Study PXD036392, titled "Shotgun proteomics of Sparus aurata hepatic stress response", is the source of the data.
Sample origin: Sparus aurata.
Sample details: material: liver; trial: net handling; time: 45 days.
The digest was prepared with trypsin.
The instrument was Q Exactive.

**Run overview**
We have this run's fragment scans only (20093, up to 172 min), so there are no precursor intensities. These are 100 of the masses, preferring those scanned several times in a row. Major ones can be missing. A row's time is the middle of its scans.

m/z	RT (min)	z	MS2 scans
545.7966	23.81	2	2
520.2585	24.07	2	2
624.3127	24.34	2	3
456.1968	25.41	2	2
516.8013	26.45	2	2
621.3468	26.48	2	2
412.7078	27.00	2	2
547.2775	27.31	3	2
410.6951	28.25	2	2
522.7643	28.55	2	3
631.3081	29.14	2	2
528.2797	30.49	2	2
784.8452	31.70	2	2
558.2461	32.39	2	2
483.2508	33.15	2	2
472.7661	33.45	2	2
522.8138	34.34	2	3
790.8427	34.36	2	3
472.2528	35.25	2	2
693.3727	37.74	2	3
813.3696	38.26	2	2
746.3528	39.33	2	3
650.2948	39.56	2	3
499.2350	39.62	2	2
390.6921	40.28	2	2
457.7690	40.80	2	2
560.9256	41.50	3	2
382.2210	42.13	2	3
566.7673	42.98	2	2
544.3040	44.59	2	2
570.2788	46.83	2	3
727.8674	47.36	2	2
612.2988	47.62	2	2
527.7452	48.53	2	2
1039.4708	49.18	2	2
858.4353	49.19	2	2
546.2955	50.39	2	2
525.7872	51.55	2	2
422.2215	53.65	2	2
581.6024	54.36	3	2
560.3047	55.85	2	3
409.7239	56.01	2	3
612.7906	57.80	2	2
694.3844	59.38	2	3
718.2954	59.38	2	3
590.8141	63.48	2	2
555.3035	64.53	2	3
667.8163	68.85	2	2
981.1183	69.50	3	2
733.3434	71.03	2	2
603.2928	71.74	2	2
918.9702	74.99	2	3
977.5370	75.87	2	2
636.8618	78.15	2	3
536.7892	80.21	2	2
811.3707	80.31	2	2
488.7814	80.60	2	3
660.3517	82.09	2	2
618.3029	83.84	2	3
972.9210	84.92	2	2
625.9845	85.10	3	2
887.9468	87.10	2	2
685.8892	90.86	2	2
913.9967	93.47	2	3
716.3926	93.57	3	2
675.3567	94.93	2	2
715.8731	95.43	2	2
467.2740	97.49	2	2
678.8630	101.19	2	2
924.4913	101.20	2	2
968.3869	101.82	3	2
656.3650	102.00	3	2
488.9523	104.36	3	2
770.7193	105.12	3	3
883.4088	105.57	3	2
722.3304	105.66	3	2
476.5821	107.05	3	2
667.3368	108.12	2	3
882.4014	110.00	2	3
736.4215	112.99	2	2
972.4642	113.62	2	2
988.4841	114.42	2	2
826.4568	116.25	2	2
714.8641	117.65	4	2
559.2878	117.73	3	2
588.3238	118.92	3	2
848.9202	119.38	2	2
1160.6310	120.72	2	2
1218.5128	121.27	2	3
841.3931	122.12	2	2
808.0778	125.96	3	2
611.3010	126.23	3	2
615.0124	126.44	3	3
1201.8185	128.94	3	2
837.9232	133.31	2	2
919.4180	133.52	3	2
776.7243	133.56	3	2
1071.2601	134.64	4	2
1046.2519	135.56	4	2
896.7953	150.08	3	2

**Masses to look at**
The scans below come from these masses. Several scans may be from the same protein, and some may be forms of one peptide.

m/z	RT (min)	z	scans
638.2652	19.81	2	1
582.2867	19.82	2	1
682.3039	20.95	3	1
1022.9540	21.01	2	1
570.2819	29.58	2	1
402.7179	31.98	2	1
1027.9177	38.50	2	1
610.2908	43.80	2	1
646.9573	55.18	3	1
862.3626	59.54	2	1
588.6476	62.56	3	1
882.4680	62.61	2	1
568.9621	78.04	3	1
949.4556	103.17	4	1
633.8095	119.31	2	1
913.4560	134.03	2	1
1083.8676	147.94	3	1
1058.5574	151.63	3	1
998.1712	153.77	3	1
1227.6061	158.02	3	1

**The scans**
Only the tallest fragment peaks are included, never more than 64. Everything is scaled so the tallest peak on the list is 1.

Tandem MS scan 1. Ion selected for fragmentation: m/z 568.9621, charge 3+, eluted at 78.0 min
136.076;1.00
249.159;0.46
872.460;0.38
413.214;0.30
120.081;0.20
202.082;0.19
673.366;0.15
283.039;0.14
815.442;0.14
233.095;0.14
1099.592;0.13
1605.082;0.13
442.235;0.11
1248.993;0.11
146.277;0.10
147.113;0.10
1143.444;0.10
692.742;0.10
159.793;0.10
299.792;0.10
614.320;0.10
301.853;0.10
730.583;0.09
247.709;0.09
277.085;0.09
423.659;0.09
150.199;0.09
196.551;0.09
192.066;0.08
Peak labels:
| m/z | ion |
|---|---|
| 147.113 | y1 +K |
| 413.214 | y3 +HE |
| 673.366 | y5 +FI |
| 815.442 | y7 +AA |
| 872.460 | y8 +G |
| 1099.592 | y11 +GGL |
| 614.320 | y13^2 +GA |
| 249.159 | a2 |
| 202.082 | internal-NS |
| 120.081 | F immonium |
| 136.076 | Y immonium |
Suggested sequence: YLNSGAGGLGAAFIHEK - fairly confident

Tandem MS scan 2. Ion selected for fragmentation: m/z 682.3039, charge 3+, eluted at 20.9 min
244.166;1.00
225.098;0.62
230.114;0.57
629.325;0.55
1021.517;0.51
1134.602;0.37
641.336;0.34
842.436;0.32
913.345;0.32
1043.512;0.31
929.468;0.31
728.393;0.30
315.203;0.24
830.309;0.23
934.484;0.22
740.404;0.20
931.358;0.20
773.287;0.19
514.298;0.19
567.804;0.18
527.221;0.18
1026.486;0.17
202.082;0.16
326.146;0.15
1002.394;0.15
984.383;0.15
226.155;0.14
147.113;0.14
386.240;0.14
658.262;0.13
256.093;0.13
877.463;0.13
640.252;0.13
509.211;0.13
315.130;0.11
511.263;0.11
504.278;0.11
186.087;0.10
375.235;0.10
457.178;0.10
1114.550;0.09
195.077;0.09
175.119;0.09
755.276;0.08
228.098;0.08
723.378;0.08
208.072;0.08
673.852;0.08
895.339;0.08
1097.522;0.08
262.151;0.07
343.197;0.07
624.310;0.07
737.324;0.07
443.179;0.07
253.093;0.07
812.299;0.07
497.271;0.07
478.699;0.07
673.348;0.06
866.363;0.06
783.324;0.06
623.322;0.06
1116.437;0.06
Peak labels:
| m/z | ion |
|---|---|
| 147.113 | y1 +K |
| 244.166 | y2 +P |
| 315.203 | y3 +A |
| 386.240 | y4 +A |
| 514.298 | y5 +Q |
| 629.325 | y6 +D |
| 728.393 | y7 +V |
| 842.436 | y8 +N |
| 929.468 | y9 +S |
| 1043.512 | y10 +N |
| 1114.550 | y11 +A |
| 225.098 | b2 +SH |
| 326.146 | b3 +T |
| 527.221 | b6 +GGS |
| 658.262 | b7 +M |
| 773.287 | b8 +D |
| 830.309 | b9 +G |
| 931.358 | b10 +T |
| 1002.394 | b11 +A |
| 1116.437 | b12 +N |
| 226.155 | y2-H2O |
| 497.271 | y5-NH3 |
| 1026.486 | y10-NH3 |
| 1097.522 | y11-NH3 |
| 509.211 | b6-H2O |
| 640.252 | b7-H2O |
| 755.276 | b8-H2O |
| 812.299 | b9-H2O |
| 913.345 | b10-H2O |
| 457.178 | b10-H2O^2 |
| 984.383 | b11-H2O |
| 186.087 | internal-AN |
| 202.082 | internal-NS |
| 315.130 | internal-DQA |
Suggested sequence: SHTGGSMDGTANSNVDQAAPK - confident
Looks chimeric with: TQISGHVHELSR, charge 2, m/z 682.36; its peaks: y1 175.119, b2 230.114, y2 262.151, b3 343.197, y3 375.235, y4 504.278, b6 624.310, y5 641.336, b7 723.378, y6 740.404, y7 877.463, y8 934.484, y9 1021.517, y10 1134.602

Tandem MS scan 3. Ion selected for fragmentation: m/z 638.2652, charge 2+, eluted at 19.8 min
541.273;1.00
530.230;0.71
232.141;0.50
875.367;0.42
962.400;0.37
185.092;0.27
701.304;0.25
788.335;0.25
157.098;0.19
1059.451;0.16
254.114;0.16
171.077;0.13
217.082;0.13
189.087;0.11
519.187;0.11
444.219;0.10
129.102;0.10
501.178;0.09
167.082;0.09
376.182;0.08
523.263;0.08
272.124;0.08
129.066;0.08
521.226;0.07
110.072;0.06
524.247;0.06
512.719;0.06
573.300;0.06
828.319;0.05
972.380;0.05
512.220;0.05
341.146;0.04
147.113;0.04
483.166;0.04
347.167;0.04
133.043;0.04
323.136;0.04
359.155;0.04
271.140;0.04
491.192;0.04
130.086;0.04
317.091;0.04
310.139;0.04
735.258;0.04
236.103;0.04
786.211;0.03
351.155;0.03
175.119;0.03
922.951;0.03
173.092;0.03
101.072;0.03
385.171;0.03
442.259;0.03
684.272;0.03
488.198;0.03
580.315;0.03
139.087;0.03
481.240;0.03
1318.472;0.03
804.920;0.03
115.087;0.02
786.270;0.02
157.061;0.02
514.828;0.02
Peak labels:
| m/z | ion |
|---|---|
| 175.119 | y1 +R |
| 232.141 | y2 +G |
| 347.167 | y3 +D |
| 444.219 | y4 +P |
| 541.273 | y5 +P |
| 701.304 | y6 +C(cam) |
| 351.155 | y6^2 |
| 788.335 | y7 +S |
| 875.367 | y8 +S |
| 962.400 | y9 +S |
| 1059.451 | y10 +P |
| 530.230 | y10^2 |
| 217.082 | b2 +TD |
| 488.198 | b5 +PSS |
| 735.258 | b7 +SC(cam) |
| 523.263 | y5-H2O |
| 524.247 | y5-NH3 |
| 684.272 | y6-NH3 |
| 521.226 | y10-H2O^2 |
| 189.087 | a2 |
| 157.098 | internal-PS-CO |
| 167.082 | internal-PS-H2O |
| 185.092 | internal-PS |
| 254.114 | internal-PSS-H2O |
| 272.124 | internal-PSS |
| 310.139 | internal-PPD |
| 359.155 | internal-PSSS |
| 519.187 | internal-PSSSC(cam) |
| 133.043 | C(cam) immonium |
Suggested sequence: TDPSSSC(cam)PPDGR - confident

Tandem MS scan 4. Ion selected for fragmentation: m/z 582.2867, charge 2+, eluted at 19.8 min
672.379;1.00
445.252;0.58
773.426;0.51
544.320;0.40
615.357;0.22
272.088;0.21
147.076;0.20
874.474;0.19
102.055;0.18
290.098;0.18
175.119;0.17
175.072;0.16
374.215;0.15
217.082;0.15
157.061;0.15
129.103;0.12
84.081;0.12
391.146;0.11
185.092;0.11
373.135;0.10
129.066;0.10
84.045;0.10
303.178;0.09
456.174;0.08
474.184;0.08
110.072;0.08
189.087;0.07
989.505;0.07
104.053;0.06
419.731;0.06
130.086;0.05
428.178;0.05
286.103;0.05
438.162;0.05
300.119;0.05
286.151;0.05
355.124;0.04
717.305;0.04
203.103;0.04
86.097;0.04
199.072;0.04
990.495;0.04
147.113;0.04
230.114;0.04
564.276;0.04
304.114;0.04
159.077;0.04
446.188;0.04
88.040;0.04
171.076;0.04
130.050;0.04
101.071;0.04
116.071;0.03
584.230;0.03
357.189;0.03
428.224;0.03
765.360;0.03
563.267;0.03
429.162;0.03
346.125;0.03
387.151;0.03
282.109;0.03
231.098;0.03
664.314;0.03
Peak labels:
| m/z | ion |
|---|---|
| 175.119 | y1 +R |
| 303.178 | y2 +Q |
| 374.215 | y3 +A |
| 445.252 | y4 +A |
| 544.320 | y5 +V |
| 615.357 | y6 +A |
| 672.379 | y7 +G |
| 773.426 | y8 +T |
| 874.474 | y9 +T |
| 989.505 | y10 +D |
| 175.072 | b2 +SS |
| 290.098 | b3 +D |
| 391.146 | b4 +T |
| 286.151 | y2-NH3 |
| 357.189 | y3-NH3 |
| 428.224 | y4-NH3 |
| 157.061 | b2-H2O |
| 272.088 | b3-H2O |
| 373.135 | b4-H2O |
| 474.184 | b5-H2O |
| 147.076 | a2 |
| 129.066 | internal-GA |
| 159.077 | internal-TG |
| 185.092 | internal-TT-H2O |
| 189.087 | internal-DT-CO |
| 199.072 | internal-DT-H2O |
| 203.103 | internal-TT |
| 217.082 | internal-DT |
| 230.114 | internal-TGA |
| 286.103 | internal-SDT-H2O |
| 304.114 | internal-SDT |
| 84.045 | Q-NH3 immonium |
| 88.040 | D immonium |
| 101.071 | Q immonium |
Suggested sequence: SSDTTGAVAAQR - confident

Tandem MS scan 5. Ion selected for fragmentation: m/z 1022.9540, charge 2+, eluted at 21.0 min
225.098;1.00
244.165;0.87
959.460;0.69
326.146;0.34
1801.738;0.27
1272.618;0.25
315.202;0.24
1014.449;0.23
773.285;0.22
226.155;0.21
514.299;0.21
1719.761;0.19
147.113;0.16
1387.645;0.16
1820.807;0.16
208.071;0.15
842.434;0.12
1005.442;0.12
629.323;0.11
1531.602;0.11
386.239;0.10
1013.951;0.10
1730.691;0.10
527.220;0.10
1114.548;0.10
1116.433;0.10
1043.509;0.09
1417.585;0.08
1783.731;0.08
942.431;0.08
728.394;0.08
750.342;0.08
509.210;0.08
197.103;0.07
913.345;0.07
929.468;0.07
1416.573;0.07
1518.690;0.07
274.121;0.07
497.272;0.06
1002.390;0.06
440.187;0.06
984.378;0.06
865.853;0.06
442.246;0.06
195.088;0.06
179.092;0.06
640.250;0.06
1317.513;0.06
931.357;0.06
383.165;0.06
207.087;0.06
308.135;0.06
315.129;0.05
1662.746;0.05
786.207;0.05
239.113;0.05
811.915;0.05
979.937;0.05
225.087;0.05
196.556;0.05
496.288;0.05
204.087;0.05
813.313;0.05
The same neutral mass as scan 2, at another charge and at about the same time. Shared peaks include that scan's y4, y5, y6, y7, y8, y9, y10 and y11.
Peak labels:
| m/z | ion |
|---|---|
| 147.113 | y1 +K |
| 244.165 | y2 +P |
| 315.202 | y3 +A |
| 386.239 | y4 +A |
| 514.299 | y5 +Q |
| 629.323 | y6 +D |
| 728.394 | y7 +V |
| 842.434 | y8 +N |
| 929.468 | y9 +S |
| 1043.509 | y10 +N |
| 1114.548 | y11 +A |
| 1272.618 | y13 +GT |
| 1387.645 | y14 +D |
| 1518.690 | y15 +M |
| 1662.746 | y17 +GS |
| 1719.761 | y18 +G |
| 1820.807 | y19 +T |
| 225.098 | b2 +SH |
| 326.146 | b3 +T |
| 383.165 | b4 +G |
| 440.187 | b5 +G |
| 527.220 | b6 +S |
| 773.285 | b8 +MD |
| 931.357 | b10 +GT |
| 1002.390 | b11 +A |
| 1116.433 | b12 +N |
| 1317.513 | b14 +SN |
| 1416.573 | b15 +V |
| 1531.602 | b16 +D |
| 1730.691 | b18 +QA |
| 865.853 | b18^2 |
| 1801.738 | b19 +A |
| 226.155 | y2-H2O |
| 497.272 | y5-NH3 |
| 207.087 | b2-H2O |
| 308.135 | b3-H2O |
| 509.210 | b6-H2O |
| 640.250 | b7-H2O |
| 913.345 | b10-H2O |
| 984.378 | b11-H2O |
| 1783.731 | b19-H2O |
| 197.103 | a2 |
| 1013.951 | precursor-H2O^2 |
| 239.113 | internal-HT |
| 315.129 | internal-DQA |
| 1014.449 | precursor-H2O^2 13C |
| 1417.585 | b15 13C |
Suggested sequence: SHTGGSMDGTANSNVDQAAPK - confident

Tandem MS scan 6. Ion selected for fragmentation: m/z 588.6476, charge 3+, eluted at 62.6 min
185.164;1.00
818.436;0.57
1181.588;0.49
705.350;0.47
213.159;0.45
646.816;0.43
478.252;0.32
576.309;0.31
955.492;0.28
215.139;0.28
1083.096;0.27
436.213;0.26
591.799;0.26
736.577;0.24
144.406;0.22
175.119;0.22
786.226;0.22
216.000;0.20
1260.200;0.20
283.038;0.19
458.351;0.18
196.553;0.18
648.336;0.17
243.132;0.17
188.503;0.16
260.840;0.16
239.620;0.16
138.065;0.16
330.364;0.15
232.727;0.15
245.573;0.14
Peak labels:
| m/z | ion |
|---|---|
| 175.119 | y1 +R |
| 576.309 | y6 |
| 705.350 | y7 +E |
| 818.436 | y8 +L |
| 955.492 | y9 +H |
| 478.252 | y9^2 |
| 1181.588 | y11 +PE |
| 213.159 | b2 +LV |
| 646.816 | y12-NH3^2 |
| 185.164 | a2 |
| 215.139 | internal-LE-CO |
| 243.132 | internal-LE |
Suggested sequence: LVLEQPEHLETAATGR - fairly confident

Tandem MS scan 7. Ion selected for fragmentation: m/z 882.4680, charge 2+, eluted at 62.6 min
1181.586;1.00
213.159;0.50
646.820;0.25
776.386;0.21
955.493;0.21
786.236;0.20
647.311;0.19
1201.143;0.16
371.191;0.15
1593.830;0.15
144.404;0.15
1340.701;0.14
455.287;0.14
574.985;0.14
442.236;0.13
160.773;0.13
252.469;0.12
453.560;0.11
Same neutral mass as scan 6, in a different charge state and at about the same time. Shared peaks include that scan's b2, y9 and y11.
Peak labels:
| m/z | ion |
|---|---|
| 955.493 | y9 |
| 1181.586 | y11 +PE |
| 776.386 | y14^2 +LEQ |
| 213.159 | b2 +LV |
| 455.287 | b4 +LE |
| 646.820 | y12-NH3^2 |
| 371.191 | internal-LEQ |
Suggested sequence: LVLEQPEHLETAATGR - fairly confident

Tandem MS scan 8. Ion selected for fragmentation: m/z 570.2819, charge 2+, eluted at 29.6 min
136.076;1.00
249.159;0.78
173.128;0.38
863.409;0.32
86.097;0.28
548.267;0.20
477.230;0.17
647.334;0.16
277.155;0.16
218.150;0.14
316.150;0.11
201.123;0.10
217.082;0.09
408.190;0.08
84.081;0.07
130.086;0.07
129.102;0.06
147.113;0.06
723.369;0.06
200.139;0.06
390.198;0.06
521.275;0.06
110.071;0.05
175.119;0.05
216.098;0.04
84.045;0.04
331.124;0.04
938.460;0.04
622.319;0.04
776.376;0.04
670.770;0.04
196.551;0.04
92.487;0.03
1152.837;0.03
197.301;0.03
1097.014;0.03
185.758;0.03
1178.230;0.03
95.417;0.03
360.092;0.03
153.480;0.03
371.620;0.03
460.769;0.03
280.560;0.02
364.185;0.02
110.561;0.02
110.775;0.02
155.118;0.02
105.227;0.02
Peak labels:
| m/z | ion |
|---|---|
| 147.113 | y1 +K |
| 218.150 | y2 +A |
| 390.198 | y4 +GD |
| 477.230 | y5 +S |
| 548.267 | y6 +A |
| 647.334 | y7 +V |
| 776.376 | y8 +E |
| 863.409 | y9 +S |
| 277.155 | b2 +YL |
| 364.185 | b3 +S |
| 129.102 | y1-H2O |
| 130.086 | y1-NH3 |
| 200.139 | y2-H2O |
| 201.123 | y2-NH3 |
| 316.150 | y3-NH3 |
| 249.159 | a2 |
| 216.098 | internal-ASG |
| 217.082 | internal-SE |
| 331.124 | internal-ASGD |
| 84.045 | E-H2O immonium |
| 84.081 | K-NH3 immonium |
| 86.097 | L/I immonium |
| 136.076 | Y immonium |
Suggested sequence: YLSEVASGDAK - confident

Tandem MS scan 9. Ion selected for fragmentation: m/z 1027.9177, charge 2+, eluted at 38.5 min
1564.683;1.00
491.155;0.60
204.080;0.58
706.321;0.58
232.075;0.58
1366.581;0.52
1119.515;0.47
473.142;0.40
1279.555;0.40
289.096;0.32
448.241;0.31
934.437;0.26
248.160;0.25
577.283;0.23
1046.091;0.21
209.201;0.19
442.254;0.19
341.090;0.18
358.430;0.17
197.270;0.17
Peak labels:
| m/z | ion |
|---|---|
| 248.160 | y2 +TK |
| 448.241 | y4 +AE |
| 577.283 | y5 +E |
| 706.321 | y6 +E |
| 934.437 | y8 +EV |
| 1119.515 | y10 +GQ |
| 1279.555 | y11 +C(cam) |
| 1366.581 | y12 +S |
| 1564.683 | y14 +PT |
| 232.075 | b2 +C(cam)A |
| 289.096 | b3 +G |
| 491.155 | b5 +SD |
| 473.142 | b5-H2O |
| 204.080 | a2 |
Suggested sequence: C(cam)AGSDPTSC(cam)GQEVEEAETK - confident

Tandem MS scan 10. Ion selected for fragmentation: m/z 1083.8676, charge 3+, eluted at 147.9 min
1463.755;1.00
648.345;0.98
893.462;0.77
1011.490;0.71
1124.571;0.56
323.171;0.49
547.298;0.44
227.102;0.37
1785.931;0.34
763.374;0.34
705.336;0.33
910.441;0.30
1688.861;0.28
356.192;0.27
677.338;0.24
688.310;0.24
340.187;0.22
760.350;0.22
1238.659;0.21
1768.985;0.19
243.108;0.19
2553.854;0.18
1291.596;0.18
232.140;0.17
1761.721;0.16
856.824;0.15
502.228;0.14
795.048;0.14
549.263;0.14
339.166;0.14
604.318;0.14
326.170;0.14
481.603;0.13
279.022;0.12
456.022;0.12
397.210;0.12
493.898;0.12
Peak labels:
| m/z | ion |
|---|---|
| 232.140 | y2 +GR |
| 547.298 | y5 +PFA |
| 648.345 | y6 +T |
| 763.374 | y7 +D |
| 910.441 | y8 +F |
| 1011.490 | y9 +T |
| 1124.571 | y10 +I |
| 1463.755 | y13 +PEI |
| 1688.861 | y15 +PQ |
| 893.462 | y16^2 +P |
| 243.108 | b2 +QN |
| 356.192 | b3 +L |
| 705.336 | b5 +YW |
| 339.166 | b3-NH3 |
| 502.228 | b4-NH3 |
| 688.310 | b5-NH3 |
| 677.338 | a5 |
| 227.102 | internal-PE |
| 323.171 | internal-PPQ |
| 326.170 | internal-PEV |
| 340.187 | internal-PEI |
| 397.210 | internal-PEVA |
| 549.263 | internal-PPQPE |
Suggested sequence: QNLYWPEVAFDTPPQPEIITFDTPFAGR - fairly confident

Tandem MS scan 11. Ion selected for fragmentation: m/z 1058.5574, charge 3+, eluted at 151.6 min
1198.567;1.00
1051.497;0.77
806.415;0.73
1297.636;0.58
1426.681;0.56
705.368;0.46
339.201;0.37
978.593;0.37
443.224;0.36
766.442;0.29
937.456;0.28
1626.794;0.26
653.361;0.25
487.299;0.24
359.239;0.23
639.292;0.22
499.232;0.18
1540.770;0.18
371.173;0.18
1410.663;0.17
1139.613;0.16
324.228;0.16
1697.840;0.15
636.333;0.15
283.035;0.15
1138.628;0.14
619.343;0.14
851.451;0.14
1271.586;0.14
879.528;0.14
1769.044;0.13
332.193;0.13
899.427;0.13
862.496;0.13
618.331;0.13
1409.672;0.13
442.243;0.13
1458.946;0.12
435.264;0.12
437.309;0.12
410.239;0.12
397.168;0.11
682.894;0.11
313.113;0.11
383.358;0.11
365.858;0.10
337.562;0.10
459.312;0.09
Peak labels:
| m/z | ion |
|---|---|
| 359.239 | y3 +ALR |
| 487.299 | y4 +Q |
| 618.331 | y5 +M |
| 705.368 | y6 +S |
| 806.415 | y7 +T |
| 937.456 | y8 +M |
| 1051.497 | y9 +N |
| 1198.567 | y10 +F |
| 1297.636 | y11 +V |
| 1426.681 | y12 +E |
| 1626.794 | y14 +SL |
| 1697.840 | y15 +A |
| 443.224 | b4 |
| 653.361 | b6 +PI |
| 766.442 | b7 +L |
| 879.528 | b8 +L |
| 978.593 | b9 +V |
| 1138.628 | b10 +C(cam) |
| 636.333 | b6-NH3 |
| 862.496 | b8-NH3 |
| 324.228 | internal-PIL |
| 339.201 | internal-QPI |
| 371.173 | internal-C(cam)PL |
| 410.239 | internal-PLQA |
| 437.309 | internal-PILL |
| 499.232 | internal-C(cam)PLQ |
Suggested sequence: LSNQPILLVC(cam)PLQASLEVFNMTSMQALR - confident

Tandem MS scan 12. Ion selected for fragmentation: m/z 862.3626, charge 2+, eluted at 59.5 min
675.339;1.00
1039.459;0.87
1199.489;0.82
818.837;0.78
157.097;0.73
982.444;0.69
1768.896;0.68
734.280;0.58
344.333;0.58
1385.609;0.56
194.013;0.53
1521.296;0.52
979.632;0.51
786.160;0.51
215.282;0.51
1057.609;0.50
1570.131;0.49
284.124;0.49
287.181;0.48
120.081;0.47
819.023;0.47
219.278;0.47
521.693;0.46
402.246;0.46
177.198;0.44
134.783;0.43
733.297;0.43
Peak labels:
| m/z | ion |
|---|---|
| 402.246 | y3 +LNR |
| 675.339 | y6 +GTD |
| 982.444 | y8 +C(cam)F |
| 1039.459 | y9 +G |
| 1199.489 | y10 +C(cam) |
| 818.837 | y15^2 |
| 733.297 | y13-NH3^2 |
| 157.097 | a2 |
| 284.124 | internal-PAD |
| 120.081 | F immonium |
Suggested sequence: SPGPADC(cam)GC(cam)FGTDLNR - fairly confident

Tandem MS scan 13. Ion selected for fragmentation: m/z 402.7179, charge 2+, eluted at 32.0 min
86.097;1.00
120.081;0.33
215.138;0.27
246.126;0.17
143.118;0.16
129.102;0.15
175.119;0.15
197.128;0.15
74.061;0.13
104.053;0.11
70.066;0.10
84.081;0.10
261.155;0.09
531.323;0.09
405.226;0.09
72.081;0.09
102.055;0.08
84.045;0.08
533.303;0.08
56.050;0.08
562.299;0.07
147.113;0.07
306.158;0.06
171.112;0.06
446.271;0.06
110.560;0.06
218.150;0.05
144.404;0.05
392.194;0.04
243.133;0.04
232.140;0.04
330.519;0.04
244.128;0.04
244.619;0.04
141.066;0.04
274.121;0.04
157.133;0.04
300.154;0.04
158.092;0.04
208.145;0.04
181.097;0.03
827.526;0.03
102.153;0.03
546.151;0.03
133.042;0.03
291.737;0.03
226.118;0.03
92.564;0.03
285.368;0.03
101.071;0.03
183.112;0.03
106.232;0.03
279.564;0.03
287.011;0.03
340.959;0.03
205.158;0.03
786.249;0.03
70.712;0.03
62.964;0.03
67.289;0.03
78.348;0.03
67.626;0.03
Peak labels:
| m/z | ion |
|---|---|
| 147.113 | y1 +K |
| 261.155 | y2 +N |
| 392.194 | y3 +M |
| 562.299 | y5 +GL |
| 243.133 | b2 +IE |
| 300.154 | b3 +G |
| 129.102 | y1-H2O |
| 244.128 | y2-NH3 |
| 215.138 | a2 |
| 84.045 | E-H2O immonium |
| 84.081 | K-NH3 immonium |
| 86.097 | L/I immonium |
| 102.055 | E immonium |
| 104.053 | M immonium |
Suggested sequence: IEGLMNK - fairly confident

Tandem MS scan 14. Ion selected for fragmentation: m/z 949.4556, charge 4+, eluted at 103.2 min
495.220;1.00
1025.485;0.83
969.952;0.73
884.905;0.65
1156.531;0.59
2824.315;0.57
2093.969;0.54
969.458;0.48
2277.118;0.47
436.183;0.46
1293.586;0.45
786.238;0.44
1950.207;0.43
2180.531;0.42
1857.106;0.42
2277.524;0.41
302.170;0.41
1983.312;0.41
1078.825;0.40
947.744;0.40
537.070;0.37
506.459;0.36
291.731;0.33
Peak labels:
| m/z | ion |
|---|---|
| 495.220 | y4 |
| 1025.485 | y9 |
| 1156.531 | y10 +M |
| 1293.586 | y11 +H |
| 302.170 | b3 +SIT |
| 969.458 | b10 |
Suggested sequence: SITELGGSSHLFGTDGGIQGLGGSATTHMSTQTISC(cam)TK - tentative

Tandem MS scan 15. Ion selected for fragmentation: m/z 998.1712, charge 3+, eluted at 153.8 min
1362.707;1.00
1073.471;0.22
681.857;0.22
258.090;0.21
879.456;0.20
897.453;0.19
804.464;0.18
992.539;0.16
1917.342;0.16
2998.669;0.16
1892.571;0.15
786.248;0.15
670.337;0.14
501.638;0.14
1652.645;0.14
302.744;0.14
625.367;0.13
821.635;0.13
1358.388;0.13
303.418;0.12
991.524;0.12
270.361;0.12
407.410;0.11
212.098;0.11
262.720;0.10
Peak labels:
| m/z | ion |
|---|---|
| 879.456 | y8 |
| 992.539 | y9 +L |
| 1362.707 | y12 +PC(cam)I |
| 681.857 | y12^2 |
| 1073.471 | b11 |
Suggested sequence: GENVATSEVADILTMVPC(cam)ILEANVYGVK - tentative

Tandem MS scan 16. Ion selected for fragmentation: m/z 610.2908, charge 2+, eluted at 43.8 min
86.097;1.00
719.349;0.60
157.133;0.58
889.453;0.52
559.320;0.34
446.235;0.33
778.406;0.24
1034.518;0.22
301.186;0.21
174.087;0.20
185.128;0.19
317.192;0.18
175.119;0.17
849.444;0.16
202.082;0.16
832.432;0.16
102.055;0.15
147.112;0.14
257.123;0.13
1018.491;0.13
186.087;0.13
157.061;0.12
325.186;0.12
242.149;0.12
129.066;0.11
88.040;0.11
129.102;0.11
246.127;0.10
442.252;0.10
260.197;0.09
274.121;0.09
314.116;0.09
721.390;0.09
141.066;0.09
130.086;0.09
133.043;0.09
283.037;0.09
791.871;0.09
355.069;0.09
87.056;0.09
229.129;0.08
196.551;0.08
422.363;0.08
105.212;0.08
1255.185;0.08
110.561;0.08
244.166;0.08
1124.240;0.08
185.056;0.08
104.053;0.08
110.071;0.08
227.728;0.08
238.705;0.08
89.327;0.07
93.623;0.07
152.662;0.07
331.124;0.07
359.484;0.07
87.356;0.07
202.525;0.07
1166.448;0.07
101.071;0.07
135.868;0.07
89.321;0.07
Peak labels:
| m/z | ion |
|---|---|
| 175.119 | y1 +R |
| 317.192 | y3 +AA |
| 446.235 | y4 +E |
| 559.320 | y5 +I |
| 719.349 | y6 +C(cam) |
| 832.432 | y7 +L |
| 889.453 | y8 +G |
| 1018.491 | y9 +E |
| 202.082 | b2 +NS |
| 331.124 | b3 +E |
| 229.129 | y2-NH3 |
| 185.056 | b2-NH3 |
| 87.056 | a1 |
| 174.087 | a2 |
| 246.127 | internal-LC(cam)-CO |
| 274.121 | internal-LC(cam) |
| 86.097 | L/I immonium |
| 102.055 | E immonium |
| 133.043 | C(cam) immonium |
Suggested sequence: NSEGLC(cam)IEAAR - confident

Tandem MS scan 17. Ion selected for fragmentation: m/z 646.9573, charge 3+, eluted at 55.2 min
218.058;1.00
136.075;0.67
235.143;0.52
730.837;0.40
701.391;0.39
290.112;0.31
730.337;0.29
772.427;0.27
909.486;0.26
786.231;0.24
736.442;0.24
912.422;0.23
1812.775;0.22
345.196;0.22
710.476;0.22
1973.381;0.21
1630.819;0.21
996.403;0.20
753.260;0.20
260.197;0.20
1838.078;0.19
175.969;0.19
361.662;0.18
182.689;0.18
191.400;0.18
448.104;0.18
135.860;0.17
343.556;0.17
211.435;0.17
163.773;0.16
Peak labels:
| m/z | ion |
|---|---|
| 260.197 | y2 +LK |
| 701.391 | y7 |
| 772.427 | y8 +A |
| 909.486 | y9 +H |
| 730.337 | y14^2 |
| 218.058 | b2 +GC(cam) |
| 136.075 | Y immonium |
| 730.837 | y14^2 13C |
Suggested sequence: GC(cam)YVGFDC(cam)AHAAGNAQLK - fairly confident

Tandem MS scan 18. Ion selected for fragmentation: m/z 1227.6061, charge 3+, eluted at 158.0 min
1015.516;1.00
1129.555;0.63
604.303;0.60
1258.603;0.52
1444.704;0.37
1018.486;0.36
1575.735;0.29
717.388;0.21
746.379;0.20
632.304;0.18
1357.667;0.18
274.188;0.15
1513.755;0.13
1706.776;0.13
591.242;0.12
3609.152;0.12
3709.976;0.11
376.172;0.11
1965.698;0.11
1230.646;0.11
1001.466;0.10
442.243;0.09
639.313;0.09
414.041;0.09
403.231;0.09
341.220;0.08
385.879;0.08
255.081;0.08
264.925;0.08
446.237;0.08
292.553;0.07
Peak labels:
| m/z | ion |
|---|---|
| 274.188 | y2 +VR |
| 403.231 | y3 +E |
| 604.303 | y5 +SN |
| 717.388 | y6 +I |
| 1015.516 | y9 +PSN |
| 1129.555 | y10 +N |
| 1258.603 | y11 +E |
| 1357.667 | y12 +V |
| 1444.704 | y13 +S |
| 1575.735 | y14 +M |
| 1706.776 | y15 +M |
| 591.242 | b5 |
| 1018.486 | b9 |
| 1230.646 | b11 +LV |
| 1001.466 | b9-NH3 |
| 341.220 | internal-NIL |
| 376.172 | internal-LMM |
| 446.237 | internal-NFLA |
Suggested sequence: TLC(cam)TDVTNILVNFLAADLMMSVENPSNISNEVR - fairly confident

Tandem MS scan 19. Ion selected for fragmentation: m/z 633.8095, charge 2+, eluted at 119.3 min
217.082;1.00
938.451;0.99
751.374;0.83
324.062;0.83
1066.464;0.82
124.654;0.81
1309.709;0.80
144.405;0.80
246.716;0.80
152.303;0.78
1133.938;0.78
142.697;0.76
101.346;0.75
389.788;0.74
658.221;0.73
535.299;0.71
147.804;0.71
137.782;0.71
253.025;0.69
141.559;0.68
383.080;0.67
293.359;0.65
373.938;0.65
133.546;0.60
Peak labels:
| m/z | ion |
|---|---|
| 535.299 | y4 |
| 751.374 | y6 +SE |
| 217.082 | b2 +TD |
Suggested sequence: TDIWSEFVNR - fairly confident

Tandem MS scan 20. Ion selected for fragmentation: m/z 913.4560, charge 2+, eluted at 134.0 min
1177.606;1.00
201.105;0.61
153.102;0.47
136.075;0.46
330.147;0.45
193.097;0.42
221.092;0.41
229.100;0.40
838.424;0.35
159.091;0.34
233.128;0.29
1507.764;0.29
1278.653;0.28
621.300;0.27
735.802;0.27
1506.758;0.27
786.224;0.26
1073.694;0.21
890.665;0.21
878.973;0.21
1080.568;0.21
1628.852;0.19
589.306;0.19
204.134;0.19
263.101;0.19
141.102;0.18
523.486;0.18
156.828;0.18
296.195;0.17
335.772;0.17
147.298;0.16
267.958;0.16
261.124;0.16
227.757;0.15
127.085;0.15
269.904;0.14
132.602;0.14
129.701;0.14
Peak labels:
| m/z | ion |
|---|---|
| 204.134 | y2 +GK |
| 838.424 | y8 |
| 1080.568 | y10 +EI |
| 1177.606 | y11 +P |
| 589.306 | y11^2 |
| 1278.653 | y12 +T |
| 1506.758 | y14 +PM |
| 221.092 | b2 +GY |
| 193.097 | a2 |
| 330.147 | internal-PMT |
| 136.075 | Y immonium |
| 1507.764 | y14 13C |
Suggested sequence: GYVPMTPEIFSSIAEGK - fairly confident

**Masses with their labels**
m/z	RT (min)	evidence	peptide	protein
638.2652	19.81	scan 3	TDPSSSC(cam)PPDGR	BTD
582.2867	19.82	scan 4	SSDTTGAVAAQR	fga
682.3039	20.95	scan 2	SHTGGSMDGTANSNVDQAAPK	NDRG1
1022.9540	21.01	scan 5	SHTGGSMDGTANSNVDQAAPK	NDRG1
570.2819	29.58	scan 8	YLSEVASGDAK	YWHAB
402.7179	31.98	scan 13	IEGLMNK	fga
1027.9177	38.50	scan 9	C(cam)AGSDPTSC(cam)GQEVEEAETK	BTD
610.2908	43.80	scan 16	NSEGLC(cam)IEAAR	long-chain-fatty-acid--CoA ligase (A0A671VW23)
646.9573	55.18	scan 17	GC(cam)YVGFDC(cam)AHAAGNAQLK	KYNU
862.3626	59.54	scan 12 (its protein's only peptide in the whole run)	SPGPADC(cam)GC(cam)FGTDLNR	CPO (rests on one peptide)
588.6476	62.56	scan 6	LVLEQPEHLETAATGR	BTD
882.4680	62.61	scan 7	LVLEQPEHLETAATGR	BTD
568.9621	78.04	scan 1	YLNSGAGGLGAAFIHEK	KYNU
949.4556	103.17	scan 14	SITELGGSSHLFGTDGGIQGLGGSATTHMSTQTISC(cam)TK (uncertain)	fga, if the peptide is right
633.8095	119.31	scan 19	TDIWSEFVNR	long-chain-fatty-acid--CoA ligase (A0A671VW23)
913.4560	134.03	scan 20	GYVPMTPEIFSSIAEGK	long-chain-fatty-acid--CoA ligase (A0A671XXF9)
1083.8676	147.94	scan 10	QNLYWPEVAFDTPPQPEIITFDTPFAGR	BTD
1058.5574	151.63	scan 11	LSNQPILLVC(cam)PLQASLEVFNMTSMQALR	KYNU
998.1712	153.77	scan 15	GENVATSEVADILTMVPC(cam)ILEANVYGVK (uncertain)	long-chain-fatty-acid--CoA ligase (A0A671VW23), if the peptide is right
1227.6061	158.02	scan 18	TLC(cam)TDVTNILVNFLAADLMMSVENPSNISNEVR	UFL1

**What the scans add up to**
- Scans 1, 11 and 17: 3 peptides of Kynureninase (KYNU, A0A671YUM8). These scans cover residues 244-261, 277-293 and 331-358 of its 462 residues.
- Scans 3, 6, 7, 9 and 10: 4 peptides of Biotinidase (BTD, A0A671TH32). These scans cover residues 98-109, 131-158, 377-395 and 418-433 of its 460 residues.
- Scans 4 and 13: 2 peptides of Fibrinogen alpha chain (fga, A0A671UFZ0). These scans cover residues 96-102 and 266-277 of its 723 residues. Scan 14 may belong here too.
- Scans 16 and 19: 2 peptides of long-chain-fatty-acid--CoA ligase (zgc:101540, A0A671VW23). These scans cover residues 343-352 and 409-419 of its 620 residues. Scan 15 may belong here too.